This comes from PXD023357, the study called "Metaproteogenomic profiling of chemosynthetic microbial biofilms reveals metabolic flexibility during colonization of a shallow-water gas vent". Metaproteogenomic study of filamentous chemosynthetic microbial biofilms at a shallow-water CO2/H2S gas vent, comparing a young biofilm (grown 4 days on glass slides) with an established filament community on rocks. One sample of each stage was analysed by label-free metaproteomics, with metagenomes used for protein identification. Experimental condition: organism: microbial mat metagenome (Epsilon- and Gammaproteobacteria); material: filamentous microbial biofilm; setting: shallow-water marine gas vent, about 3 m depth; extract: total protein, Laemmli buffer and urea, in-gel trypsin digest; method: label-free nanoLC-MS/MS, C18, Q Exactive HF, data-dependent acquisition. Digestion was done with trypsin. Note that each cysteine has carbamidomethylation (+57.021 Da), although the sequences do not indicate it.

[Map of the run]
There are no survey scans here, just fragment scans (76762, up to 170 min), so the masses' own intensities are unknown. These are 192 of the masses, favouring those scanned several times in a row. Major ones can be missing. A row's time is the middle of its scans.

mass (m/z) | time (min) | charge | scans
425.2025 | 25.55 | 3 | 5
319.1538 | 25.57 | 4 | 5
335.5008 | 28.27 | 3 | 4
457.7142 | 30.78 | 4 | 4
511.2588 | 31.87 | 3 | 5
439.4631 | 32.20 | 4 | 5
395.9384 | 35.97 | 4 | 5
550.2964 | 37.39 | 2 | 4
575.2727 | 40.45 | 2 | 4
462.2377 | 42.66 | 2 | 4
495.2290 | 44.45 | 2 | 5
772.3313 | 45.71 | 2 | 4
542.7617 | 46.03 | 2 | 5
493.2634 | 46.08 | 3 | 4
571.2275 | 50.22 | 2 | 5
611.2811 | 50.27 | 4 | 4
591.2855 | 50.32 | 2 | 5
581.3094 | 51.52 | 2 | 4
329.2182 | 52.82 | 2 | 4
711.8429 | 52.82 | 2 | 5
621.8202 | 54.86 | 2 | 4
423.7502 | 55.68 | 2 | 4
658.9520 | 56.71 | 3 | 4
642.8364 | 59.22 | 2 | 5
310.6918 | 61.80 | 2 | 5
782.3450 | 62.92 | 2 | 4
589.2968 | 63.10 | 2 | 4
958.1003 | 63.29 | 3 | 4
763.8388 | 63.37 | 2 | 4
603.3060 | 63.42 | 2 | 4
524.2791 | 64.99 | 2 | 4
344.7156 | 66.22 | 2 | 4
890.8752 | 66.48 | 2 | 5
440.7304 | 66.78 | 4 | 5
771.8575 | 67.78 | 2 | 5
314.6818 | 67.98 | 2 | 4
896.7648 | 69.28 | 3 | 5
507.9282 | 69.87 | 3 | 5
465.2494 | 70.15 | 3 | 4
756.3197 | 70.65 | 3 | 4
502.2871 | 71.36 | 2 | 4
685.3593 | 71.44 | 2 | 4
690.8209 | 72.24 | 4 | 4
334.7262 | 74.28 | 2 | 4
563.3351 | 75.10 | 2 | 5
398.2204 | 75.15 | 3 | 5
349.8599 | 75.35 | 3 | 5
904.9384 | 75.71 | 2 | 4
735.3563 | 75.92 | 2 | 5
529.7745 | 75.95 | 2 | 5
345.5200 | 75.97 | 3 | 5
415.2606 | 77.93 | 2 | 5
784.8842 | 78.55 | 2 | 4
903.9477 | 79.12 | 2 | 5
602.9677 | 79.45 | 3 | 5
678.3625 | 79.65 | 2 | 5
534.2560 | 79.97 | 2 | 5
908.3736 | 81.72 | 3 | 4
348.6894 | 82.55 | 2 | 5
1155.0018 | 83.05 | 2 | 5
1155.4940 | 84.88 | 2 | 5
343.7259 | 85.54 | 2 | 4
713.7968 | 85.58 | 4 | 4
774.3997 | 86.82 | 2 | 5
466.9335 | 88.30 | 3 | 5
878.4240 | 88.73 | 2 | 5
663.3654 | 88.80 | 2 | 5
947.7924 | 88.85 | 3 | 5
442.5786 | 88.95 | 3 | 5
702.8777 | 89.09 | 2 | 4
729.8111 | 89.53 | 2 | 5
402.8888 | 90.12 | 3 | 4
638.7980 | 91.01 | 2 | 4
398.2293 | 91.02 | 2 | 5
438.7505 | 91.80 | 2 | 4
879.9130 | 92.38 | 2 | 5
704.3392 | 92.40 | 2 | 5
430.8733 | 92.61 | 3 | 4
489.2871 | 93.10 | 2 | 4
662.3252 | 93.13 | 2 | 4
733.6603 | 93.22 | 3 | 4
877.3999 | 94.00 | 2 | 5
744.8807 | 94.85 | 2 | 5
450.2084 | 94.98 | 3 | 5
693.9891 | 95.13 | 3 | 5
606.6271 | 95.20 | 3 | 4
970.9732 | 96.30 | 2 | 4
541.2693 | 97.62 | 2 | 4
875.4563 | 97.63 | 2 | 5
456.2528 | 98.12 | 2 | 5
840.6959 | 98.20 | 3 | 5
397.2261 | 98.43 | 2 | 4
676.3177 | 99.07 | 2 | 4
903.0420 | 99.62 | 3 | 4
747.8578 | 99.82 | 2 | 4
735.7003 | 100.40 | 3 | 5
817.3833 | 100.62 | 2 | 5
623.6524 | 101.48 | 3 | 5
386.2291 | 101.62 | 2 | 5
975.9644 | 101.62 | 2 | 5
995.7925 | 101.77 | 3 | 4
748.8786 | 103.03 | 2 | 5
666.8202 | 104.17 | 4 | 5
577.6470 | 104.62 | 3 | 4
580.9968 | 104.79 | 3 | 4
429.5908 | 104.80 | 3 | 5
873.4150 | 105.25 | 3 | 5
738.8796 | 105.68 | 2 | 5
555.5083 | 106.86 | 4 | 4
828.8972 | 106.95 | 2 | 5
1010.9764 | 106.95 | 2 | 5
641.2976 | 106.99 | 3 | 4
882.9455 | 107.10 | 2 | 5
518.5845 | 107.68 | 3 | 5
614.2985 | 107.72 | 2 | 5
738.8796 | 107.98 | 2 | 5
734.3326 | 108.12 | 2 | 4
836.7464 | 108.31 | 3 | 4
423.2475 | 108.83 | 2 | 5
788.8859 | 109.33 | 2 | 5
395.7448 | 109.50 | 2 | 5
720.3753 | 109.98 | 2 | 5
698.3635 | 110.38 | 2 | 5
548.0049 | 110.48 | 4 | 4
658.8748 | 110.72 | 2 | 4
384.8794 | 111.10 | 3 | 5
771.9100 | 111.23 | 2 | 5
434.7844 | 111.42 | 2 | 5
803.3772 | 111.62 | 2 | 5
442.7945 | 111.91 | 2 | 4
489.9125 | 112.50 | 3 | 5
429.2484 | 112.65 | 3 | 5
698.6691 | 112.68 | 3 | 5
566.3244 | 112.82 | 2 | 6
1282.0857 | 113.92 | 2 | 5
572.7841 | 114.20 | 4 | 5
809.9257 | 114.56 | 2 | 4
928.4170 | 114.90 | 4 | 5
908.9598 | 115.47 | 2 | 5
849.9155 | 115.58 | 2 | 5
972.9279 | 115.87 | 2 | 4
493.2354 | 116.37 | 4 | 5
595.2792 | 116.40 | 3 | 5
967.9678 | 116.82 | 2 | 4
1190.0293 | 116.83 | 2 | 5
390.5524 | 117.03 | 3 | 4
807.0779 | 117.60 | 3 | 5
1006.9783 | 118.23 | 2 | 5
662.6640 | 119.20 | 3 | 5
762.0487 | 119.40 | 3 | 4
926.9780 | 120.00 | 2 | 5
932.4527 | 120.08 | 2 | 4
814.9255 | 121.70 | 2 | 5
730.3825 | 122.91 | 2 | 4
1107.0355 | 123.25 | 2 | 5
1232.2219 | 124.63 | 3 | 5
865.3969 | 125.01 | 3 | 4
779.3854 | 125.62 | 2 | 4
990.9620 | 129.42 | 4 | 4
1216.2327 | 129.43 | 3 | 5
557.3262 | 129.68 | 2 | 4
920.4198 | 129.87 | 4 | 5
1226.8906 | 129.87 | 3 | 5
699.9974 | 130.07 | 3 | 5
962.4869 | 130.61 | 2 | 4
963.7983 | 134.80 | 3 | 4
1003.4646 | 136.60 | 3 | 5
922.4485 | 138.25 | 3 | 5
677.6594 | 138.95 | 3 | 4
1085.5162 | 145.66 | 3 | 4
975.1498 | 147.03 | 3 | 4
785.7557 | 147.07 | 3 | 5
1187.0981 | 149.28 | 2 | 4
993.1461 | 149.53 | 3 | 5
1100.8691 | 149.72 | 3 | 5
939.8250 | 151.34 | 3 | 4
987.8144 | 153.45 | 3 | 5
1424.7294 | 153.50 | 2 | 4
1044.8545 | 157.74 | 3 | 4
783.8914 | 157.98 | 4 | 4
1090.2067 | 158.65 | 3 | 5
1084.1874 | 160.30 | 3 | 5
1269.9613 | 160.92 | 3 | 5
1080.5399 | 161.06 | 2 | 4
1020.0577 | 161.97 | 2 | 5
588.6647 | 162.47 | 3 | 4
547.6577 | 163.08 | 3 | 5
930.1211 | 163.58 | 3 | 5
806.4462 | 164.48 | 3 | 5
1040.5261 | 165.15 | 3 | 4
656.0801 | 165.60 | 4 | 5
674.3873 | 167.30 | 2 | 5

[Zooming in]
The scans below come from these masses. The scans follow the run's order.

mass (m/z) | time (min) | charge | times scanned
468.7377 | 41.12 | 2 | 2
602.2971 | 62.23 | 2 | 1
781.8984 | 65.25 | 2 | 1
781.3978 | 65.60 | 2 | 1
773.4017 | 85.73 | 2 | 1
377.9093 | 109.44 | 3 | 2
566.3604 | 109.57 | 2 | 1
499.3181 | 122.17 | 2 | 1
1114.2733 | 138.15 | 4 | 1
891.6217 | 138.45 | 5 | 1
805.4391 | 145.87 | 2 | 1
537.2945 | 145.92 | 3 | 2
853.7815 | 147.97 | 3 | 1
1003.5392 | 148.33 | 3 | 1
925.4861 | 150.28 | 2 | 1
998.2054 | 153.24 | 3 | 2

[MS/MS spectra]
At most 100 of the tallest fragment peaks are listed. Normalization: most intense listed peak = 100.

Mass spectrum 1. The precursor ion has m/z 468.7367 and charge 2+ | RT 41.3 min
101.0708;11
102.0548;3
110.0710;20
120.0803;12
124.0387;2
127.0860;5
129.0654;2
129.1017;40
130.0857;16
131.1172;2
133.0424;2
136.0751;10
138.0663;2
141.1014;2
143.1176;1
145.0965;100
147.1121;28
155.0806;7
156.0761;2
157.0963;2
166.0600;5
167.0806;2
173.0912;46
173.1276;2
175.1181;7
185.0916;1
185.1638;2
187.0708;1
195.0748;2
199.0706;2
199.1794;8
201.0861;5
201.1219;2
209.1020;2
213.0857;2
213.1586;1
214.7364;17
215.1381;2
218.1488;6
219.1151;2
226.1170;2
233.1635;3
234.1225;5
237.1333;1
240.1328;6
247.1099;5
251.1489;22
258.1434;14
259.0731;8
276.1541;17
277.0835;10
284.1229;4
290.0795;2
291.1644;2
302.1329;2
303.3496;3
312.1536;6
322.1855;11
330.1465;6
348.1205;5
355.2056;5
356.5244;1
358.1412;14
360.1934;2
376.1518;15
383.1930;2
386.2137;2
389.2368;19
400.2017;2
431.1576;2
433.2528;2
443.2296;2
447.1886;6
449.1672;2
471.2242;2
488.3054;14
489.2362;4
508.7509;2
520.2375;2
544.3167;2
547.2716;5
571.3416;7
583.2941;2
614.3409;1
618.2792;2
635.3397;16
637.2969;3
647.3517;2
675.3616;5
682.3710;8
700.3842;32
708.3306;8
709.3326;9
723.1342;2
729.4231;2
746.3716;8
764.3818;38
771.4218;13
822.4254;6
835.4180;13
Likeliest peptide: TAEM[Oxidation]VIEK
Confidence in the match: 0.90
Annotated peaks: 102.0548 immonium E; 129.1017 y1-H2O; 130.0857 y1-NH3; 145.0965 a2; 147.1121 y1; 155.0806 b2-H2O; 173.0912 b2; 185.1638 int(VI-CO); 201.0861 int(AE); 213.1586 int(VI); 219.1151 int(M[Oxidation]V-CO); 247.1099 int(M[Oxidation]V); 258.1434 y2-H2O; 259.0731 int(EM[Oxidation]-H2O); 276.1541 y2; 277.0835 int(EM[Oxidation]); 284.1229 b3-H2O; 302.1329 b3; 348.1205 int(AEM[Oxidation]); 358.1412 int(EM[Oxidation]V-H2O); 360.1934 int(M[Oxidation]VI); 376.1518 int(EM[Oxidation]V); 389.2368 y3; 431.1576 b4-H2O; 447.1886 int(AEM[Oxidation]V); 449.1672 b4; 488.3054 y4; 489.2362 int(EM[Oxidation]VI); 571.3416 y5-CH4SO; 635.3397 y5; 700.3842 y6-CH4SO; 746.3716 y6-H2O; 764.3818 y6; 771.4218 y7-CH4SO; 835.4180 y7

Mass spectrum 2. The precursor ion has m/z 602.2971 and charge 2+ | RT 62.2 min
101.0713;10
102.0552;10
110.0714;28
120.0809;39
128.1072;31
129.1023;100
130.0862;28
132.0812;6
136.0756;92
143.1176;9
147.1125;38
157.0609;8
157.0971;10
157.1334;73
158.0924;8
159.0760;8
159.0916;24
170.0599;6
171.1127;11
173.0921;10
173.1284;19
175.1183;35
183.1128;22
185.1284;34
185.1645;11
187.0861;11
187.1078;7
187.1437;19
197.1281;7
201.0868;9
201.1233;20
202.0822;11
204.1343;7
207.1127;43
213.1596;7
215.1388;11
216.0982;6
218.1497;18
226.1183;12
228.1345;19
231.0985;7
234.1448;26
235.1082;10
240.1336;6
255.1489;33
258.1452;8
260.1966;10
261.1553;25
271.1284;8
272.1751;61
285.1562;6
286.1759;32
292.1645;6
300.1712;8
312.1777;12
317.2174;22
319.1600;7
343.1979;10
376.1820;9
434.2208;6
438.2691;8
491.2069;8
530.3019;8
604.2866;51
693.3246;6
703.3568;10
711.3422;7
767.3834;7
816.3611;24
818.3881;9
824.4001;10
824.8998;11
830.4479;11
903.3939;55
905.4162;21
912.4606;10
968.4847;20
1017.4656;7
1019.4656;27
Likeliest peptide: ALNSDVLDNDK
Confidence in the match: 0.99
Annotated peaks: 129.1023 y1-H2O; 130.0862 y1-NH3; 147.1125 y1; 157.1334 a2; 185.1284 b2; 376.1820 y3; 491.2069 y4; 604.2866 y5; 703.3568 y6; 818.3881 y7; 905.4162 y8; 1019.4656 y9

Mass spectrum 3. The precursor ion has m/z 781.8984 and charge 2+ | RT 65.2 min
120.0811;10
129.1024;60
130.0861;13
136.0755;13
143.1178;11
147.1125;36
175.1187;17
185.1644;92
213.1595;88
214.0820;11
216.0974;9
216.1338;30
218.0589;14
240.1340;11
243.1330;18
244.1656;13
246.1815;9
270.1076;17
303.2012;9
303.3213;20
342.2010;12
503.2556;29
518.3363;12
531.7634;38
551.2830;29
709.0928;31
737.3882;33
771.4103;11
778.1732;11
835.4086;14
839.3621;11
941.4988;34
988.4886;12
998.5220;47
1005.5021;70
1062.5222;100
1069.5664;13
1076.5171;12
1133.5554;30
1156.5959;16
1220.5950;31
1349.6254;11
Likeliest peptide: VLESAGPGNSVGM[Oxidation]SIK at M+1
Confidence in the match: 0.99
Annotated peaks: 129.1024 y1-H2O; 130.0861 y1-NH3; 147.1125 y1; 185.1644 a2; 213.1595 b2; 216.0974 int(SAG); 243.1330 int(LE); 342.2010 b3; 503.2556 y10^2; 531.7634 y11^2; 551.2830 y5; 737.3882 y7; 941.4988 y10-CH4SO; 988.4886 y10-NH3; 998.5220 y11-CH4SO; 1005.5021 y10; 1062.5222 y11; 1069.5664 y12-CH4SO; 1133.5554 y12; 1156.5959 y13-CH4SO; 1220.5950 y13; 1349.6254 y14

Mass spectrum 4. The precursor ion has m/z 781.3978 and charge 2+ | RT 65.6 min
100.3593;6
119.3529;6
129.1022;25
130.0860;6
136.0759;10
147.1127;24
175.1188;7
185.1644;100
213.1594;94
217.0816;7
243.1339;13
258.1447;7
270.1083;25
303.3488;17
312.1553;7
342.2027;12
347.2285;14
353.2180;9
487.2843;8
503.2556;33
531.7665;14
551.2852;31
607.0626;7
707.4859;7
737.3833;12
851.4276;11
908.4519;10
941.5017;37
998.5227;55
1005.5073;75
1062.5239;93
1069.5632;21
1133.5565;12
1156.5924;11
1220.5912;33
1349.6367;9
Likeliest peptide: VLESAGPGNSVGM[Oxidation]SIK
Confidence in the match: 0.99
Annotated peaks: 129.1022 y1-H2O; 130.0860 y1-NH3; 147.1127 y1; 185.1644 a2; 213.1594 b2; 217.0816 int(ES); 243.1339 int(LE); 342.2027 b3; 347.2285 y3; 487.2843 y5-CH4SO; 503.2556 y10^2; 531.7665 y11^2; 551.2852 y5; 737.3833 y7; 851.4276 y8; 908.4519 y9; 941.5017 y10-CH4SO; 998.5227 y11-CH4SO; 1005.5073 y10; 1062.5239 y11; 1069.5632 y12-CH4SO; 1133.5565 y12; 1156.5924 y13-CH4SO; 1220.5912 y13; 1349.6367 y14

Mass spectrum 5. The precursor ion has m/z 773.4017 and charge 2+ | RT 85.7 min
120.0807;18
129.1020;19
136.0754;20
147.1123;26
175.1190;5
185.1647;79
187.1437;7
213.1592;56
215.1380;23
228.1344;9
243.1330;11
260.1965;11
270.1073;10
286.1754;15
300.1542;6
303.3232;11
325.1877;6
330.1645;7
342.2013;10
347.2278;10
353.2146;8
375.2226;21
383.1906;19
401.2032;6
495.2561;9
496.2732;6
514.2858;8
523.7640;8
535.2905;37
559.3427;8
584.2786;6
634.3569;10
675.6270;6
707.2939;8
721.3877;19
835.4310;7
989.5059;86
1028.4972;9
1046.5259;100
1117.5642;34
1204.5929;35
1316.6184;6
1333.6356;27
Relative to scan 4, the neutral mass is about 15.99 Da lighter. Shared peaks include scan 4's b2, b3, y1 and y3. Shifted by that mass, divided by the ion's charge: scan 4's y5 to 535.2905, y7 to 721.3877, y8 to 835.4310, y10 to 989.5059, y10^2 to 495.2561.
Likeliest peptide: VLESAGPGNSVGMSIK
Confidence in the match: 0.99
Annotated peaks: 129.1020 y1-H2O; 147.1123 y1; 185.1647 a2; 213.1592 b2; 215.1380 int(LE-CO); 243.1330 int(LE); 260.1965 y2; 330.1645 int(LES); 342.2013 b3; 347.2278 y3; 401.2032 int(LESA); 495.2561 y10^2; 523.7640 y11^2; 535.2905 y5; 634.3569 y6; 721.3877 y7; 835.4310 y8; 989.5059 y10; 1046.5259 y11; 1117.5642 y12; 1204.5929 y13; 1316.6184 y14-NH3; 1333.6356 y14

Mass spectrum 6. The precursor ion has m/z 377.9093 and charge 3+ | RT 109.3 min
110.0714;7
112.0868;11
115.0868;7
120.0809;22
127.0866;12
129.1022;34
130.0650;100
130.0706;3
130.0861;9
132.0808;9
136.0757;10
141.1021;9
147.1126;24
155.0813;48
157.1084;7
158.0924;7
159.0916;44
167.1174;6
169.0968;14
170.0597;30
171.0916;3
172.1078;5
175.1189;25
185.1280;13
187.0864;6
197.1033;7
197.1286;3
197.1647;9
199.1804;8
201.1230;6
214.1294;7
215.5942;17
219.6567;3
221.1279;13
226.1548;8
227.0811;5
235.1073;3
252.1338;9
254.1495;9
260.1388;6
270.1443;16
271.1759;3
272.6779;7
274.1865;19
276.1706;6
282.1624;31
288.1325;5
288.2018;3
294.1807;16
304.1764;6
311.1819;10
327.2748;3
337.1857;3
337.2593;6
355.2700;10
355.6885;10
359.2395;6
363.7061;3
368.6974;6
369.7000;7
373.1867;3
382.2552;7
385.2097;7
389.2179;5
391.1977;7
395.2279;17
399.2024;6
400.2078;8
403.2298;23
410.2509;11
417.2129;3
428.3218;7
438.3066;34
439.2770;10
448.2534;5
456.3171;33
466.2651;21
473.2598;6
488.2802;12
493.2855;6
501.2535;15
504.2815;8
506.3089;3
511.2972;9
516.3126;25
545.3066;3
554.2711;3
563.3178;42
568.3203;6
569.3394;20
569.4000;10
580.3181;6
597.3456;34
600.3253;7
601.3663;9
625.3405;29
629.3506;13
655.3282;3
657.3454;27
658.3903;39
Likeliest peptide: KLITIPATFK
Confidence in the match: 0.75
Alternative assignments: KLLTIPATFK, 0.25
Annotated peaks under the best match: 120.0809 immonium F; 129.1022 y1-H2O; 130.0861 y1-NH3; 147.1126 y1; 219.6567 b4-H2O^2; 252.1338 int(PAT-H2O); 270.1443 int(PAT); 276.1706 y2-H2O; 282.1624 y5^2; 294.1807 y2; 327.2748 a3; 337.2593 b3-H2O; 355.2700 b3; 395.2279 y3; 417.2129 int(PATF); 428.3218 a4; 438.3066 b4-H2O; 448.2534 y4-H2O; 456.3171 b4; 466.2651 y4; 545.3066 y5-H2O; 563.3178 y5; 569.4000 b5; 658.3903 y6-H2O

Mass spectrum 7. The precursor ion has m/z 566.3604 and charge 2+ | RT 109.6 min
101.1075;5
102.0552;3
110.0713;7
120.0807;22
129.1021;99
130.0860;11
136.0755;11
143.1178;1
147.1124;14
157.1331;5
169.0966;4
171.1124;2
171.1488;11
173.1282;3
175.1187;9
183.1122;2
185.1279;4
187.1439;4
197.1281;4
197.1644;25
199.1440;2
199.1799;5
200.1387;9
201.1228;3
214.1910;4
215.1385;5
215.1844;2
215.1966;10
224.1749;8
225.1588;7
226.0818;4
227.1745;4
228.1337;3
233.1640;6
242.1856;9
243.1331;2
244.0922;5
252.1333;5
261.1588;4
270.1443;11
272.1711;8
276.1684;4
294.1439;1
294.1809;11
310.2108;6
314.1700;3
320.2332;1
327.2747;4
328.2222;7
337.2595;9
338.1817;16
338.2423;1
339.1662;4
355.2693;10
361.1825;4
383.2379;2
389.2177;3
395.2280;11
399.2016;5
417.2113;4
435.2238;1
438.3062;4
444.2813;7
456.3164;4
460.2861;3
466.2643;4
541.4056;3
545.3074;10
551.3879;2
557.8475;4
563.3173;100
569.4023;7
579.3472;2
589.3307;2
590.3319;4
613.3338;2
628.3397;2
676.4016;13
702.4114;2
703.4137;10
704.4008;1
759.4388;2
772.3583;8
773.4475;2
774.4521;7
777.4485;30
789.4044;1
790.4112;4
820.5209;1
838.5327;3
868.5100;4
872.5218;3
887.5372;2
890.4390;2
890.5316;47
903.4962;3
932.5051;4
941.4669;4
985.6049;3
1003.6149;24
Likeliest peptide: KLITIPATFK
Confidence in the match: 0.75
Alternative assignments: KLLTIPATFK, 0.25
Annotated peaks under the best match: 101.1075 a1; 120.0807 immonium F; 129.1021 y1-H2O; 130.0860 y1-NH3; 147.1124 y1; 169.0966 int(PA); 187.1439 int(IT-CO); 197.1281 int(IT-H2O); 199.1799 int(LI-CO); 214.1910 a2; 215.1385 int(IT); 224.1749 b2-H2O; 225.1588 b2-NH3; 227.1745 int(LI); 242.1856 b2; 252.1333 int(PAT-H2O); 270.1443 int(PAT); 276.1684 y2-H2O; 294.1809 y2; 310.2108 int(LIT-H2O); 327.2747 a3; 328.2222 int(LIT); 337.2595 b3-H2O; 338.2423 b3-NH3; 355.2693 b3; 395.2280 y3; 417.2113 int(PATF); 438.3062 b4-H2O; 456.3164 b4; 466.2643 y4; 541.4056 a5; 545.3074 y5-H2O; 551.3879 b5-H2O; 557.8475 precursor-NH3^2; 563.3173 y5; 569.4023 b5; 676.4016 y6; 759.4388 y7-H2O; 777.4485 y7; 820.5209 b8-H2O; 838.5327 b8; 872.5218 y8-H2O; 890.5316 y8; 985.6049 b9; 1003.6149 y9
Probably mixed in: ENLALELTAR, charge 2, m/z 565.31; its peaks: 175.1187 y1; 244.0922 b2; 460.2861 y4; 589.3307 y5; 702.4114 y6; 773.4475 y7

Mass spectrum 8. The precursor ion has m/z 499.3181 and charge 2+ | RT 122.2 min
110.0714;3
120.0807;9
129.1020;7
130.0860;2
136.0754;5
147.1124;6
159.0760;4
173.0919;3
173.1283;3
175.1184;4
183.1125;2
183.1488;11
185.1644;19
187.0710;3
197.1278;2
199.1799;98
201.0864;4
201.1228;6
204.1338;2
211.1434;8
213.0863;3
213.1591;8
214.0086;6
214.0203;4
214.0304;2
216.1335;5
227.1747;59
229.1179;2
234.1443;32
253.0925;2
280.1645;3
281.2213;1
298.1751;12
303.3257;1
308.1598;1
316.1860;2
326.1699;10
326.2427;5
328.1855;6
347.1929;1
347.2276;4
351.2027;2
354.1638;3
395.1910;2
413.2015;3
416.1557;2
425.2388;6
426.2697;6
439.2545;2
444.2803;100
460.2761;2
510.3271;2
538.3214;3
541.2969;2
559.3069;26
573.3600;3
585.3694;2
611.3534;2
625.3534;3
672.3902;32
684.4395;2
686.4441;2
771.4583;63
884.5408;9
Likeliest peptide: LLVIDPISK
Confidence in the match: 0.99
Annotated peaks: 129.1020 y1-H2O; 130.0860 y1-NH3; 147.1124 y1; 173.1283 int(IS-CO); 183.1125 int(IS-H2O); 183.1488 int(PI-CO); 185.1644 int(LV-CO); 199.1799 a2; 201.1228 int(IS); 211.1434 int(PI); 213.0863 int(DP); 213.1591 int(LV); 216.1335 y2-H2O; 227.1747 b2; 229.1179 int(ID); 234.1443 y2; 280.1645 int(PIS-H2O); 298.1751 int(PIS); 326.1699 int(IDP); 326.2427 b3; 328.1855 y6-NH3^2; 347.2276 y3; 413.2015 int(DPIS); 425.2388 int(VIDP); 426.2697 y4-H2O; 439.2545 int(IDPI); 444.2803 y4; 541.2969 y5-H2O; 559.3069 y5; 672.3902 y6; 771.4583 y7; 884.5408 y8

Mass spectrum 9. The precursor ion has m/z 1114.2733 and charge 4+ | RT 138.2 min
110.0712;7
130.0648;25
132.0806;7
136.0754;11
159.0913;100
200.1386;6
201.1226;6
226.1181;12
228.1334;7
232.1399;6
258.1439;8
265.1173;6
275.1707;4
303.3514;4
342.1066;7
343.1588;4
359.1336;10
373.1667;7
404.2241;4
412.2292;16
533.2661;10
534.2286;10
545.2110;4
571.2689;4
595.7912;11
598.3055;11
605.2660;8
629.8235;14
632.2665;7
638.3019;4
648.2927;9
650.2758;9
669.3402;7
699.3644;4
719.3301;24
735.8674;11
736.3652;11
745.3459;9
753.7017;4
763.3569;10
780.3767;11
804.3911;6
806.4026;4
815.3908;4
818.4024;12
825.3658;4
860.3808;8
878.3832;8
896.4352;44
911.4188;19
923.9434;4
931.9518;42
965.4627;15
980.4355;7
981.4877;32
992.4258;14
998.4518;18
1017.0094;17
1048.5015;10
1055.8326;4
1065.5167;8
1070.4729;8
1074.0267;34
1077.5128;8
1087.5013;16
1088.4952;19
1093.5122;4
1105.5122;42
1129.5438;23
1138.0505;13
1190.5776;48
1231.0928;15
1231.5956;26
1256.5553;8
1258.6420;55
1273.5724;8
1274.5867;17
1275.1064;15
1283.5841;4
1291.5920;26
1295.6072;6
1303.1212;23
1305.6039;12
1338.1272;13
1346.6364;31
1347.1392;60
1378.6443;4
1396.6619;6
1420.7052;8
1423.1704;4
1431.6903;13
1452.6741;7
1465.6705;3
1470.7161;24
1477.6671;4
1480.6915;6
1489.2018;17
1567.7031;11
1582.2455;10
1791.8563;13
Likeliest peptide: EYNKDLDNIWWDGLSGSWQNAVAPSHPDPIAGNHAWHQK
Confidence in the match: 0.99
Annotated peaks: 110.0712 immonium H; 136.0754 immonium Y; 159.0913 immonium W; 200.1386 int(NI-CO); 201.1226 int(LS); 228.1334 int(NI); 258.1439 y2-NH3; 265.1173 a2; 275.1707 y2; 343.1588 int(LDN); 359.1336 int(WDG); 373.1667 int(WW); 412.2292 y3; 534.2286 int(PSHPD); 545.2110 int(WWDG); 598.3055 y4; 629.8235 y11^2; 632.2665 b5-H2O; 650.2758 b5; 669.3402 y5; 735.8674 y13^2; 736.3652 y13^2 isotope; 745.3459 b6-H2O; 763.3569 b6; 804.3911 y14^2; 806.4026 y6; 825.3658 b13^2; 860.3808 b7-H2O; 878.3832 b7; 896.4352 y16^2; 931.9518 y17^2; 981.4877 y18^2; 992.4258 b8; 1017.0094 y19^2; 1048.5015 y9; 1065.5167 y20-NH3^2; 1074.0267 y20^2; 1077.5128 a9; 1087.5013 b9-H2O; 1088.4952 b9-NH3; 1105.5122 b9; 1129.5438 y21-NH3^2; 1138.0505 y21^2; 1231.0928 y22^2; 1231.5956 y22^2 isotope; 1258.6420 y11; 1273.5724 b10-H2O; 1291.5920 b10; 1303.1212 y24^2; 1338.1272 y25-NH3^2; 1346.6364 y25^2; 1347.1392 y25^2 isotope; 1423.1704 y27-NH3^2; 1431.6903 y27^2; 1470.7161 y13; 1477.6671 b11; 1480.6915 y28-NH3^2; 1489.2018 y28^2; 1582.2455 y29^2; 1791.8563 y16

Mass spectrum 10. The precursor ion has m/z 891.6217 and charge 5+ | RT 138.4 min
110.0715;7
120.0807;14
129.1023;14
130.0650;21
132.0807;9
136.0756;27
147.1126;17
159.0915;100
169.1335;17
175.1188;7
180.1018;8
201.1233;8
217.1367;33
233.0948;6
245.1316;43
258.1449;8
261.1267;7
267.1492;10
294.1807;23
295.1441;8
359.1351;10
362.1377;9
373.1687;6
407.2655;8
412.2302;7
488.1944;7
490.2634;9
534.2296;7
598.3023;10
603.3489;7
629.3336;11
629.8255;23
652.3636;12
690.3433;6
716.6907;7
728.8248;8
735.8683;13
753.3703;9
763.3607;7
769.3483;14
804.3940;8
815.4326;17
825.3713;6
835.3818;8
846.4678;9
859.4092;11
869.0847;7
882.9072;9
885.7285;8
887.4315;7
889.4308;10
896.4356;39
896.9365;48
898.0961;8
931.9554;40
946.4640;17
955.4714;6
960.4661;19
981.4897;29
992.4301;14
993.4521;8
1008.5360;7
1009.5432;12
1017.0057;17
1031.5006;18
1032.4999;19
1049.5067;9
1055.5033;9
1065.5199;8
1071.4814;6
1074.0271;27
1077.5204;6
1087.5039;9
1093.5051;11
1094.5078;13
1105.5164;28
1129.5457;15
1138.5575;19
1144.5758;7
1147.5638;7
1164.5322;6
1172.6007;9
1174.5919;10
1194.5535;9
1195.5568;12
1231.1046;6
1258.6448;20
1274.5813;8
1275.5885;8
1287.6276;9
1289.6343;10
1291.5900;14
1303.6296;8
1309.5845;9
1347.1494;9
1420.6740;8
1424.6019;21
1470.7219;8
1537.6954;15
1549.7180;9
Same neutral mass as scan 9, at another charge and at about the same time. Recurring here: scan 9's y13^2, y14^2, y16^2, y17^2, y18^2, y19^2, y20^2 and y22^2.
Likeliest peptide: EYNKDLDNIWWDGLSGSWQNAVAPSHPDPIAGNHAWHQK
Confidence in the match: 0.99
Annotated peaks: 110.0715 immonium H; 129.1023 y1-H2O; 136.0756 immonium Y; 147.1126 y1; 159.0915 immonium W; 201.1233 int(LS); 258.1449 y2-NH3; 359.1351 int(WDG); 373.1687 int(DGLS); 412.2302 y3; 488.1944 int(WWD); 534.2296 int(PSHPD); 629.8255 y11^2; 735.8683 y13^2; 763.3607 b6; 804.3940 y14^2; 825.3713 b13^2; 869.0847 y24^3; 887.4315 y16-H2O^2; 896.4356 y16^2; 896.9365 y16^2 isotope; 898.0961 y25^3; 931.9554 y17^2; 981.4897 y18^2; 992.4301 b8; 1017.0057 y19^2; 1065.5199 y20-NH3^2; 1074.0271 y20^2; 1077.5204 a9; 1087.5039 b9-H2O; 1105.5164 b9; 1129.5457 y21-NH3^2; 1231.1046 y22^2; 1258.6448 y11; 1291.5900 b10; 1470.7219 y13

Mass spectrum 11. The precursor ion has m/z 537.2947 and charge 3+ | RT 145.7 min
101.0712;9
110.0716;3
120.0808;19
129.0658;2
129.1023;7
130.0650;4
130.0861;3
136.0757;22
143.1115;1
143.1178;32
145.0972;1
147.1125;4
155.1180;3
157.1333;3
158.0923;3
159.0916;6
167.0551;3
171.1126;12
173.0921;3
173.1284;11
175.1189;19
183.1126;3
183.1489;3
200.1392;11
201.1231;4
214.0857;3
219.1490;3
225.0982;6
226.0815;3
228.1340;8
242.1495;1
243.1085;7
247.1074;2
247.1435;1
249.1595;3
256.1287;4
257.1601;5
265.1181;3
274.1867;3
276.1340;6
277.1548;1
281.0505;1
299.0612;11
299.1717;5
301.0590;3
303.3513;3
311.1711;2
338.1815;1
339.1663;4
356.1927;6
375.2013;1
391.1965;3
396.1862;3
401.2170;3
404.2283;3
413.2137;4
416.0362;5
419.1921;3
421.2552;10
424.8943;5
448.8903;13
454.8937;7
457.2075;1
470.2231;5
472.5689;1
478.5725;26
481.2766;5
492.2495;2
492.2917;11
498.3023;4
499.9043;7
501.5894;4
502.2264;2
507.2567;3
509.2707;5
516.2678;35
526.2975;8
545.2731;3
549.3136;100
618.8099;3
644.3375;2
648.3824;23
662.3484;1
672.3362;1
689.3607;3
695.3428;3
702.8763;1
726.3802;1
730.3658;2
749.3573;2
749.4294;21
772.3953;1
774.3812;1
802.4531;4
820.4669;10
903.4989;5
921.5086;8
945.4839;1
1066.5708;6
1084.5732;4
Likeliest peptide: GLQNIYTATVGAFVR
Confidence in the match: 0.99
Annotated peaks: 101.0712 immonium Q; 120.0808 immonium F; 129.0658 int(GA); 136.0757 immonium Y; 143.1178 a2; 145.0972 int(TA-CO); 158.0923 y1-NH3; 171.1126 b2; 173.0921 int(TA); 173.1284 int(TV-CO); 175.1189 y1; 183.1126 int(TV-H2O); 200.1392 int(NI-CO); 201.1231 int(TV); 219.1490 int(FV-CO); 228.1340 int(NI); 242.1495 int(LQ); 243.1085 int(QN); 247.1074 int(YT-H2O); 247.1435 int(FV); 249.1595 int(IY-CO); 257.1601 y2-NH3; 265.1181 int(YT); 274.1867 y2; 276.1340 int(GAF); 277.1548 int(IY); 299.1717 b3; 356.1927 int(LQN); 375.2013 int(VGAF); 391.1965 int(NIY); 396.1862 b4-NH3; 404.2283 y3-NH3; 413.2137 b4; 421.2552 y3; 492.2917 y4; 498.3023 a5; 509.2707 b5-NH3; 526.2975 b5; 549.3136 y5; 648.3824 y6; 672.3362 b6-NH3; 689.3607 b6; 749.4294 y7; 772.3953 b7-H2O; 802.4531 y8-H2O; 820.4669 y8; 903.4989 y9-H2O; 921.5086 y9; 1066.5708 y10-H2O; 1084.5732 y10

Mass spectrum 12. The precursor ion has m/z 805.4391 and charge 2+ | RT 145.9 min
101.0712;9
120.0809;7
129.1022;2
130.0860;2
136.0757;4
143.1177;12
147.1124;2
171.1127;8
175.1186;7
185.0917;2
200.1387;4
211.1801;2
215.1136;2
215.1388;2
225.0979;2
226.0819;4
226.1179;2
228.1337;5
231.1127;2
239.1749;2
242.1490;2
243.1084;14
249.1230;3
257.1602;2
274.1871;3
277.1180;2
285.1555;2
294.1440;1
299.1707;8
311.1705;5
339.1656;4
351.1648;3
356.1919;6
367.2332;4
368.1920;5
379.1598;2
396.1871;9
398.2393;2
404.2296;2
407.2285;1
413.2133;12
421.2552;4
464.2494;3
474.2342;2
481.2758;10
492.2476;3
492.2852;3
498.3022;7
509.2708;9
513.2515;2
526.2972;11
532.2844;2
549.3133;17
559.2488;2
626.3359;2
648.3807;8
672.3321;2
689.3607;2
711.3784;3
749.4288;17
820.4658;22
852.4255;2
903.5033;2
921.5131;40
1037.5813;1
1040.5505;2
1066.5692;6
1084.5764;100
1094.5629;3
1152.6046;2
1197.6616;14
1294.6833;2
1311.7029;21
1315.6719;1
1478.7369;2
The same neutral mass as scan 11, in a different charge state and at about the same time. Recurring here: that scan's y2, y3, y5, y6, y7, y8, y9 and y10.
Likeliest peptide: GLQNIYTATVGAFVR
Confidence in the match: 0.99
Annotated peaks: 101.0712 immonium Q; 120.0809 immonium F; 136.0757 immonium Y; 143.1177 a2; 171.1127 b2; 175.1186 y1; 200.1387 int(NI-CO); 215.1136 int(QN-CO); 228.1337 int(NI); 242.1490 int(LQ); 243.1084 int(QN); 257.1602 y2-NH3; 274.1871 y2; 299.1707 b3; 356.1919 int(LQN); 396.1871 b4-NH3; 404.2296 y3-NH3; 413.2133 b4; 421.2552 y3; 492.2476 int(NIYT); 498.3022 a5; 509.2708 b5-NH3; 526.2972 b5; 532.2844 y5-NH3; 549.3133 y5; 648.3807 y6; 672.3321 b6-NH3; 689.3607 b6; 711.3784 y13-H2O^2; 749.4288 y7; 820.4658 y8; 903.5033 y9-H2O; 921.5131 y9; 1066.5692 y10-H2O; 1084.5764 y10; 1197.6616 y11; 1294.6833 y12-NH3; 1311.7029 y12

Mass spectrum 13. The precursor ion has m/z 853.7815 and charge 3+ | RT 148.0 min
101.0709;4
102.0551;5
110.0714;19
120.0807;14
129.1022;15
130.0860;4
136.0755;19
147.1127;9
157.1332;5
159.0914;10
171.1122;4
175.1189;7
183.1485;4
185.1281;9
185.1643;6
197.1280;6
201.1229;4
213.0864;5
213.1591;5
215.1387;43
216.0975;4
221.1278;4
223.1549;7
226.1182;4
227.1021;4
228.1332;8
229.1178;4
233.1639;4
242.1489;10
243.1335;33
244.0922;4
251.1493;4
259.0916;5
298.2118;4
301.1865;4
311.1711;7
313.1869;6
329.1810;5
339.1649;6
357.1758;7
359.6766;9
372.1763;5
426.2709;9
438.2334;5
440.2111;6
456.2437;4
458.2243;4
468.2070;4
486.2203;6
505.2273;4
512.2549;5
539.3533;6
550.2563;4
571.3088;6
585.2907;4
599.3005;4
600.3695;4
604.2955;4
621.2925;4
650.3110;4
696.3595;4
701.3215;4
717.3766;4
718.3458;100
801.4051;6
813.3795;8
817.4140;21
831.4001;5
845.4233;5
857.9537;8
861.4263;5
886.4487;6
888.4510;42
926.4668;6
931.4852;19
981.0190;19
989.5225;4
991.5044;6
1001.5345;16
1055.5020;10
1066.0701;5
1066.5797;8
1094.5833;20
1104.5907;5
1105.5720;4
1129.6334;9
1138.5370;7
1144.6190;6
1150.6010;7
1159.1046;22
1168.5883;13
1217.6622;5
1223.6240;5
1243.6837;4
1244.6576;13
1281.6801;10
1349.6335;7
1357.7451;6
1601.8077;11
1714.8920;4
Likeliest peptide: IEEGGIVFIDEIDKIAVPANSSSR
Confidence in the match: 0.99
Annotated peaks: 102.0551 immonium E; 120.0807 immonium F; 157.1332 int(IA-CO); 171.1122 int(GI); 175.1189 y1; 185.1281 int(IA); 185.1643 int(IV-CO); 197.1280 int(VP); 201.1229 int(ID-CO); 213.1591 int(IV); 215.1387 a2; 228.1332 int(GGI); 229.1178 int(ID); 243.1335 b2; 244.0922 int(EGG); 259.0916 int(EE); 357.1758 int(EGGI); 359.6766 y7^2; 372.1763 b3; 458.2243 a5; 468.2070 b5-H2O; 486.2203 b5; 505.2273 int(FIDE); 550.2563 y5; 571.3088 a6; 599.3005 b6; 621.2925 y6; 701.3215 y7-NH3; 718.3458 y7; 801.4051 y15^2; 817.4140 y8; 857.9537 y16^2; 888.4510 y9; 931.4852 y17^2; 981.0190 y18^2; 1001.5345 y10; 1066.0701 y20^2; 1066.5797 y20^2 isotope; 1094.5833 y21^2; 1129.6334 y11; 1159.1046 y22^2; 1223.6240 y23^2; 1244.6576 y12; 1357.7451 y13; 1601.8077 y15; 1714.8920 y16

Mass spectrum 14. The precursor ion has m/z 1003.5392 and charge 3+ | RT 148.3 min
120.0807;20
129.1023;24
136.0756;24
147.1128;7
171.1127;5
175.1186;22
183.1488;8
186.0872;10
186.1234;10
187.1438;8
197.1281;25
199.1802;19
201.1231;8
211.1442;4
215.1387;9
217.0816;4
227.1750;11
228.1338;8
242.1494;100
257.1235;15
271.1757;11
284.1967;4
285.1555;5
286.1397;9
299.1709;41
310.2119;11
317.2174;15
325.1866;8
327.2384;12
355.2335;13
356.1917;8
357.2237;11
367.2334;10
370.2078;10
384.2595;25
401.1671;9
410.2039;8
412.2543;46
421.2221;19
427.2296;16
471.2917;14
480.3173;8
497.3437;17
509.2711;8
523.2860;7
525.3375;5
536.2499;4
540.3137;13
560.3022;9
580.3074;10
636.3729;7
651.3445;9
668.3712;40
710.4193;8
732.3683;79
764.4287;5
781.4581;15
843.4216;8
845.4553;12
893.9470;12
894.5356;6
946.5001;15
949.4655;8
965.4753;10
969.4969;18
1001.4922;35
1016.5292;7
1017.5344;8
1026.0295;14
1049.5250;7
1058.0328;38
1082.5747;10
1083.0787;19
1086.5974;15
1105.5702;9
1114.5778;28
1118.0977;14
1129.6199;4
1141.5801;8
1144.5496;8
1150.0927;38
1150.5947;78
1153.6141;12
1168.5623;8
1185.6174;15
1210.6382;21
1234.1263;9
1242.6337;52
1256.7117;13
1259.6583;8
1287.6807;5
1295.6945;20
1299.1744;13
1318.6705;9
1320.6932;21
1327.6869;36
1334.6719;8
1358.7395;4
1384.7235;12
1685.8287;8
Likeliest peptide: GALIGINAAILSQTGGNHGIGFTIPVDM[Oxidation]VR
Confidence in the match: 0.99
Annotated peaks: 120.0807 immonium F; 171.1127 int(IG); 175.1186 y1; 183.1488 int(IP-CO); 186.0872 int(NA); 187.1438 int(TI-CO); 197.1281 int(PV); 199.1802 int(LI-CO); 201.1231 int(LS); 211.1442 int(IP); 215.1387 int(TI); 227.1750 int(LI); 228.1338 int(IN); 242.1494 b3; 257.1235 int(NAA); 284.1967 int(LIG); 285.1555 int(GIN); 299.1709 int(INA); 310.2119 int(IPV); 327.2384 a4; 355.2335 b4; 356.1917 int(GINA); 357.2237 y3-CH4SO; 370.2078 int(INAA); 384.2595 a5; 412.2543 b5; 421.2221 y3; 497.3437 a6; 525.3375 b6; 536.2499 y4; 668.3712 y6-CH4SO; 710.4193 b8; 732.3683 y6; 764.4287 b9-NH3; 781.4581 b9; 843.4216 y16^2; 845.4553 y7; 893.9470 y17^2; 894.5356 b10; 946.5001 y8; 949.4655 y18-NH3^2; 969.4969 y19-CH4SO^2; 1001.4922 y19^2; 1026.0295 y20-CH4SO^2; 1049.5250 y20-NH3^2; 1058.0328 y20^2; 1082.5747 b23^2; 1083.0787 b23^2 isotope; 1086.5974 y10-CH4SO; 1105.5702 y21-H2O^2; 1114.5778 y21^2; 1118.0977 y22-CH4SO^2; 1141.5801 y22-NH3^2; 1150.0927 y22^2; 1150.5947 y10; 1153.6141 y23-CH4SO^2; 1185.6174 y23^2; 1210.6382 y24-CH4SO^2; 1234.1263 y24-NH3^2; 1242.6337 y24^2; 1295.6945 y26-CH4SO^2; 1299.1744 y25^2; 1318.6705 y26-H2O^2; 1320.6932 y12; 1327.6869 y26^2; 1685.8287 y16

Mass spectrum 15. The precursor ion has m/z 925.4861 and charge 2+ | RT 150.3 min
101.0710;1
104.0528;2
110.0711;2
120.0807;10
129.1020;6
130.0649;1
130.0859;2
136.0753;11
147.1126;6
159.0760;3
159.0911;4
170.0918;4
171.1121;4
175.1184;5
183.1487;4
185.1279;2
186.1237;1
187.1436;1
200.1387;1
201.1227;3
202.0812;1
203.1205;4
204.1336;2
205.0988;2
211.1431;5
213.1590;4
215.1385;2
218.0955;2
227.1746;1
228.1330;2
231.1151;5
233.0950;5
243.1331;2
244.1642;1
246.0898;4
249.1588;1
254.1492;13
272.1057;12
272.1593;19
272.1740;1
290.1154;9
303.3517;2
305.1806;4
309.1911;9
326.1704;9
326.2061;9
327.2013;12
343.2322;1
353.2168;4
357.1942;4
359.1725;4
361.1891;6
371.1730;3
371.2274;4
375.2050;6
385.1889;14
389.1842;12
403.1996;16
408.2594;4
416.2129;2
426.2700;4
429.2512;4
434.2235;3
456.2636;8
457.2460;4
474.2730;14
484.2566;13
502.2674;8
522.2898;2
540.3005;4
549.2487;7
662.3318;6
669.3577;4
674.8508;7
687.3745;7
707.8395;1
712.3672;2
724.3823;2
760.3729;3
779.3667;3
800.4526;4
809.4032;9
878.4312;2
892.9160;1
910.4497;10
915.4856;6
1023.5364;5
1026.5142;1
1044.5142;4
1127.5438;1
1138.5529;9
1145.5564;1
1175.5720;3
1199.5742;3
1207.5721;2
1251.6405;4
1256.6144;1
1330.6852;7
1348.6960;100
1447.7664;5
Likeliest peptide: LGTMVPLDLTFIDETGK
Confidence in the match: 0.99
Annotated peaks: 104.0528 immonium M; 120.0807 immonium F; 129.1020 y1-H2O; 130.0859 y1-NH3; 147.1126 y1; 159.0760 int(GT); 171.1121 b2; 183.1487 int(PL-CO); 186.1237 y2-H2O; 187.1436 int(LT-CO); 203.1205 int(MV-CO); 204.1336 y2; 205.0988 int(TM-CO); 211.1431 int(PL); 215.1385 int(LT); 231.1151 int(MV); 233.0950 int(TM); 244.1642 a3; 254.1492 b3-H2O; 272.1057 int(GTM-H2O); 272.1593 b3; 290.1154 int(GTM); 305.1806 y3; 326.1704 int(PLD); 375.2050 a4; 385.1889 b4-H2O; 389.1842 int(GTMV); 403.1996 b4; 416.2129 y4-H2O; 434.2235 y4; 474.2730 a5; 484.2566 b5-H2O; 502.2674 b5; 540.3005 int(PLDLT); 549.2487 y5; 662.3318 y6; 674.8508 y12^2; 724.3823 y13^2; 809.4032 y7; 910.4497 y8; 1023.5364 y9; 1138.5529 y10; 1251.6405 y11; 1330.6852 y12-H2O; 1348.6960 y12; 1447.7664 y13

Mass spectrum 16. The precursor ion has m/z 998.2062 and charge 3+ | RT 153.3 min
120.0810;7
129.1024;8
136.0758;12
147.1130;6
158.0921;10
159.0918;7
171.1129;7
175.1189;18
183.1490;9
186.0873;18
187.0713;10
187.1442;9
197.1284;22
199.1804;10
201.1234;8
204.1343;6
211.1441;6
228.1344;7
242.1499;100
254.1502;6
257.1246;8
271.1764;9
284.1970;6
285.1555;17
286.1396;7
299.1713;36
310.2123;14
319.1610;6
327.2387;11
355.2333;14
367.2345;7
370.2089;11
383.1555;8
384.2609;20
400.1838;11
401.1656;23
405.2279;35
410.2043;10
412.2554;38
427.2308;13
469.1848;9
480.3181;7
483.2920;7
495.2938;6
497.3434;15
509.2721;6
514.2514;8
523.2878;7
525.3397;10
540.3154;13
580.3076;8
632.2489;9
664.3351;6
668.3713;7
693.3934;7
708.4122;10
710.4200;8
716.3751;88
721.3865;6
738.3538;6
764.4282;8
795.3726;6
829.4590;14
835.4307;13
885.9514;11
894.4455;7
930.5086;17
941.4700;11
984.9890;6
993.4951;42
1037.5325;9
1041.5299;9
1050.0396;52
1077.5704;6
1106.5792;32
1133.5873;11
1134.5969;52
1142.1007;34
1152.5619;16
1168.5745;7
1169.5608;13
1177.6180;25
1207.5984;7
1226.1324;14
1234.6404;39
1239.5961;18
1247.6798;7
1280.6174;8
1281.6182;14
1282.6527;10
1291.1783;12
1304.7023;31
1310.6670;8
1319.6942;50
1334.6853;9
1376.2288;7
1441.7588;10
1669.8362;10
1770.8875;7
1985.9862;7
Compared with scan 14, this peptide measures about 16.00 Da lighter. Shared peaks include that scan's b3, b4, b5, b6, b8 and y1. Shifted by that mass: that scan's y3 to 405.2279, y6 to 716.3751, y7 to 829.4590, y8 to 930.5086, y10 to 1134.5969.
Likeliest peptide: GALIGINAAILSQTGGNHGIGFTIPVDMVR
Confidence in the match: 0.99
Annotated peaks: 120.0810 immonium F; 158.0921 y1-NH3; 171.1129 int(IG); 175.1189 y1; 183.1490 int(IP-CO); 197.1284 int(PV); 201.1234 int(LS); 211.1441 int(IP); 228.1344 int(IN); 242.1499 b3; 257.1246 int(NAA); 284.1970 int(LIG); 299.1713 int(INA); 310.2123 int(IPV); 327.2387 a4; 355.2333 b4; 370.2089 int(INAA); 384.2609 a5; 405.2279 y3; 412.2554 b5; 497.3434 a6; 525.3397 b6; 693.3934 b8-NH3; 710.4200 b8; 716.3751 y6; 721.3865 y13^2; 764.4282 b9-NH3; 829.4590 y7; 835.4307 y16^2; 885.9514 y17^2; 930.5086 y8; 941.4700 y18-NH3^2; 984.9890 y19-NH3^2; 993.4951 y19^2; 1041.5299 y20-NH3^2; 1050.0396 y20^2; 1077.5704 y9; 1106.5792 y21^2; 1133.5873 y22-NH3^2; 1134.5969 y10; 1142.1007 y22^2; 1177.6180 y23^2; 1226.1324 y24-NH3^2; 1234.6404 y24^2; 1247.6798 y11; 1291.1783 y25^2; 1304.7023 y12; 1319.6942 y26^2; 1376.2288 y27^2; 1441.7588 y13; 1669.8362 y16; 1770.8875 y17; 1985.9862 y19
Probably mixed in: NAVDIPGFDHALGVMGVGAPLYDLTM[Oxidation]DGK, charge 3, m/z 997.15; its peaks: 147.1130 y1; 186.0873 b2; 204.1343 y2; 285.1555 b3; 319.1610 y3; 400.1838 b4; 1239.5961 y11

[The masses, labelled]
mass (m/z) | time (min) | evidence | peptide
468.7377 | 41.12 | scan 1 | TAEM[Oxidation]VIEK
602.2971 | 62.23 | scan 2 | ALNSDVLDNDK
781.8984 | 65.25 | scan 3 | VLESAGPGNSVGM[Oxidation]SIK at M+1
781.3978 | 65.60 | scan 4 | VLESAGPGNSVGM[Oxidation]SIK
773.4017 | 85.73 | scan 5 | VLESAGPGNSVGMSIK
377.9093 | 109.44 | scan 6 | KLITIPATFK (I or L uncertain)
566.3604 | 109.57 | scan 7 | KLITIPATFK (I or L uncertain)
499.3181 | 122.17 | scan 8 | LLVIDPISK
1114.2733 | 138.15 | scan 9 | EYNKDLDNIWWDGLSGSWQNAVAPSHPDPIAGNHAWHQK
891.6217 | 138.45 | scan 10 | EYNKDLDNIWWDGLSGSWQNAVAPSHPDPIAGNHAWHQK
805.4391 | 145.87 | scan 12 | GLQNIYTATVGAFVR
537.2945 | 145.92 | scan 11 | GLQNIYTATVGAFVR
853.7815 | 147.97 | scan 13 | IEEGGIVFIDEIDKIAVPANSSSR
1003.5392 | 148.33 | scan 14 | GALIGINAAILSQTGGNHGIGFTIPVDM[Oxidation]VR
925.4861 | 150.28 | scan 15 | LGTMVPLDLTFIDETGK
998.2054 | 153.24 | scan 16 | GALIGINAAILSQTGGNHGIGFTIPVDMVR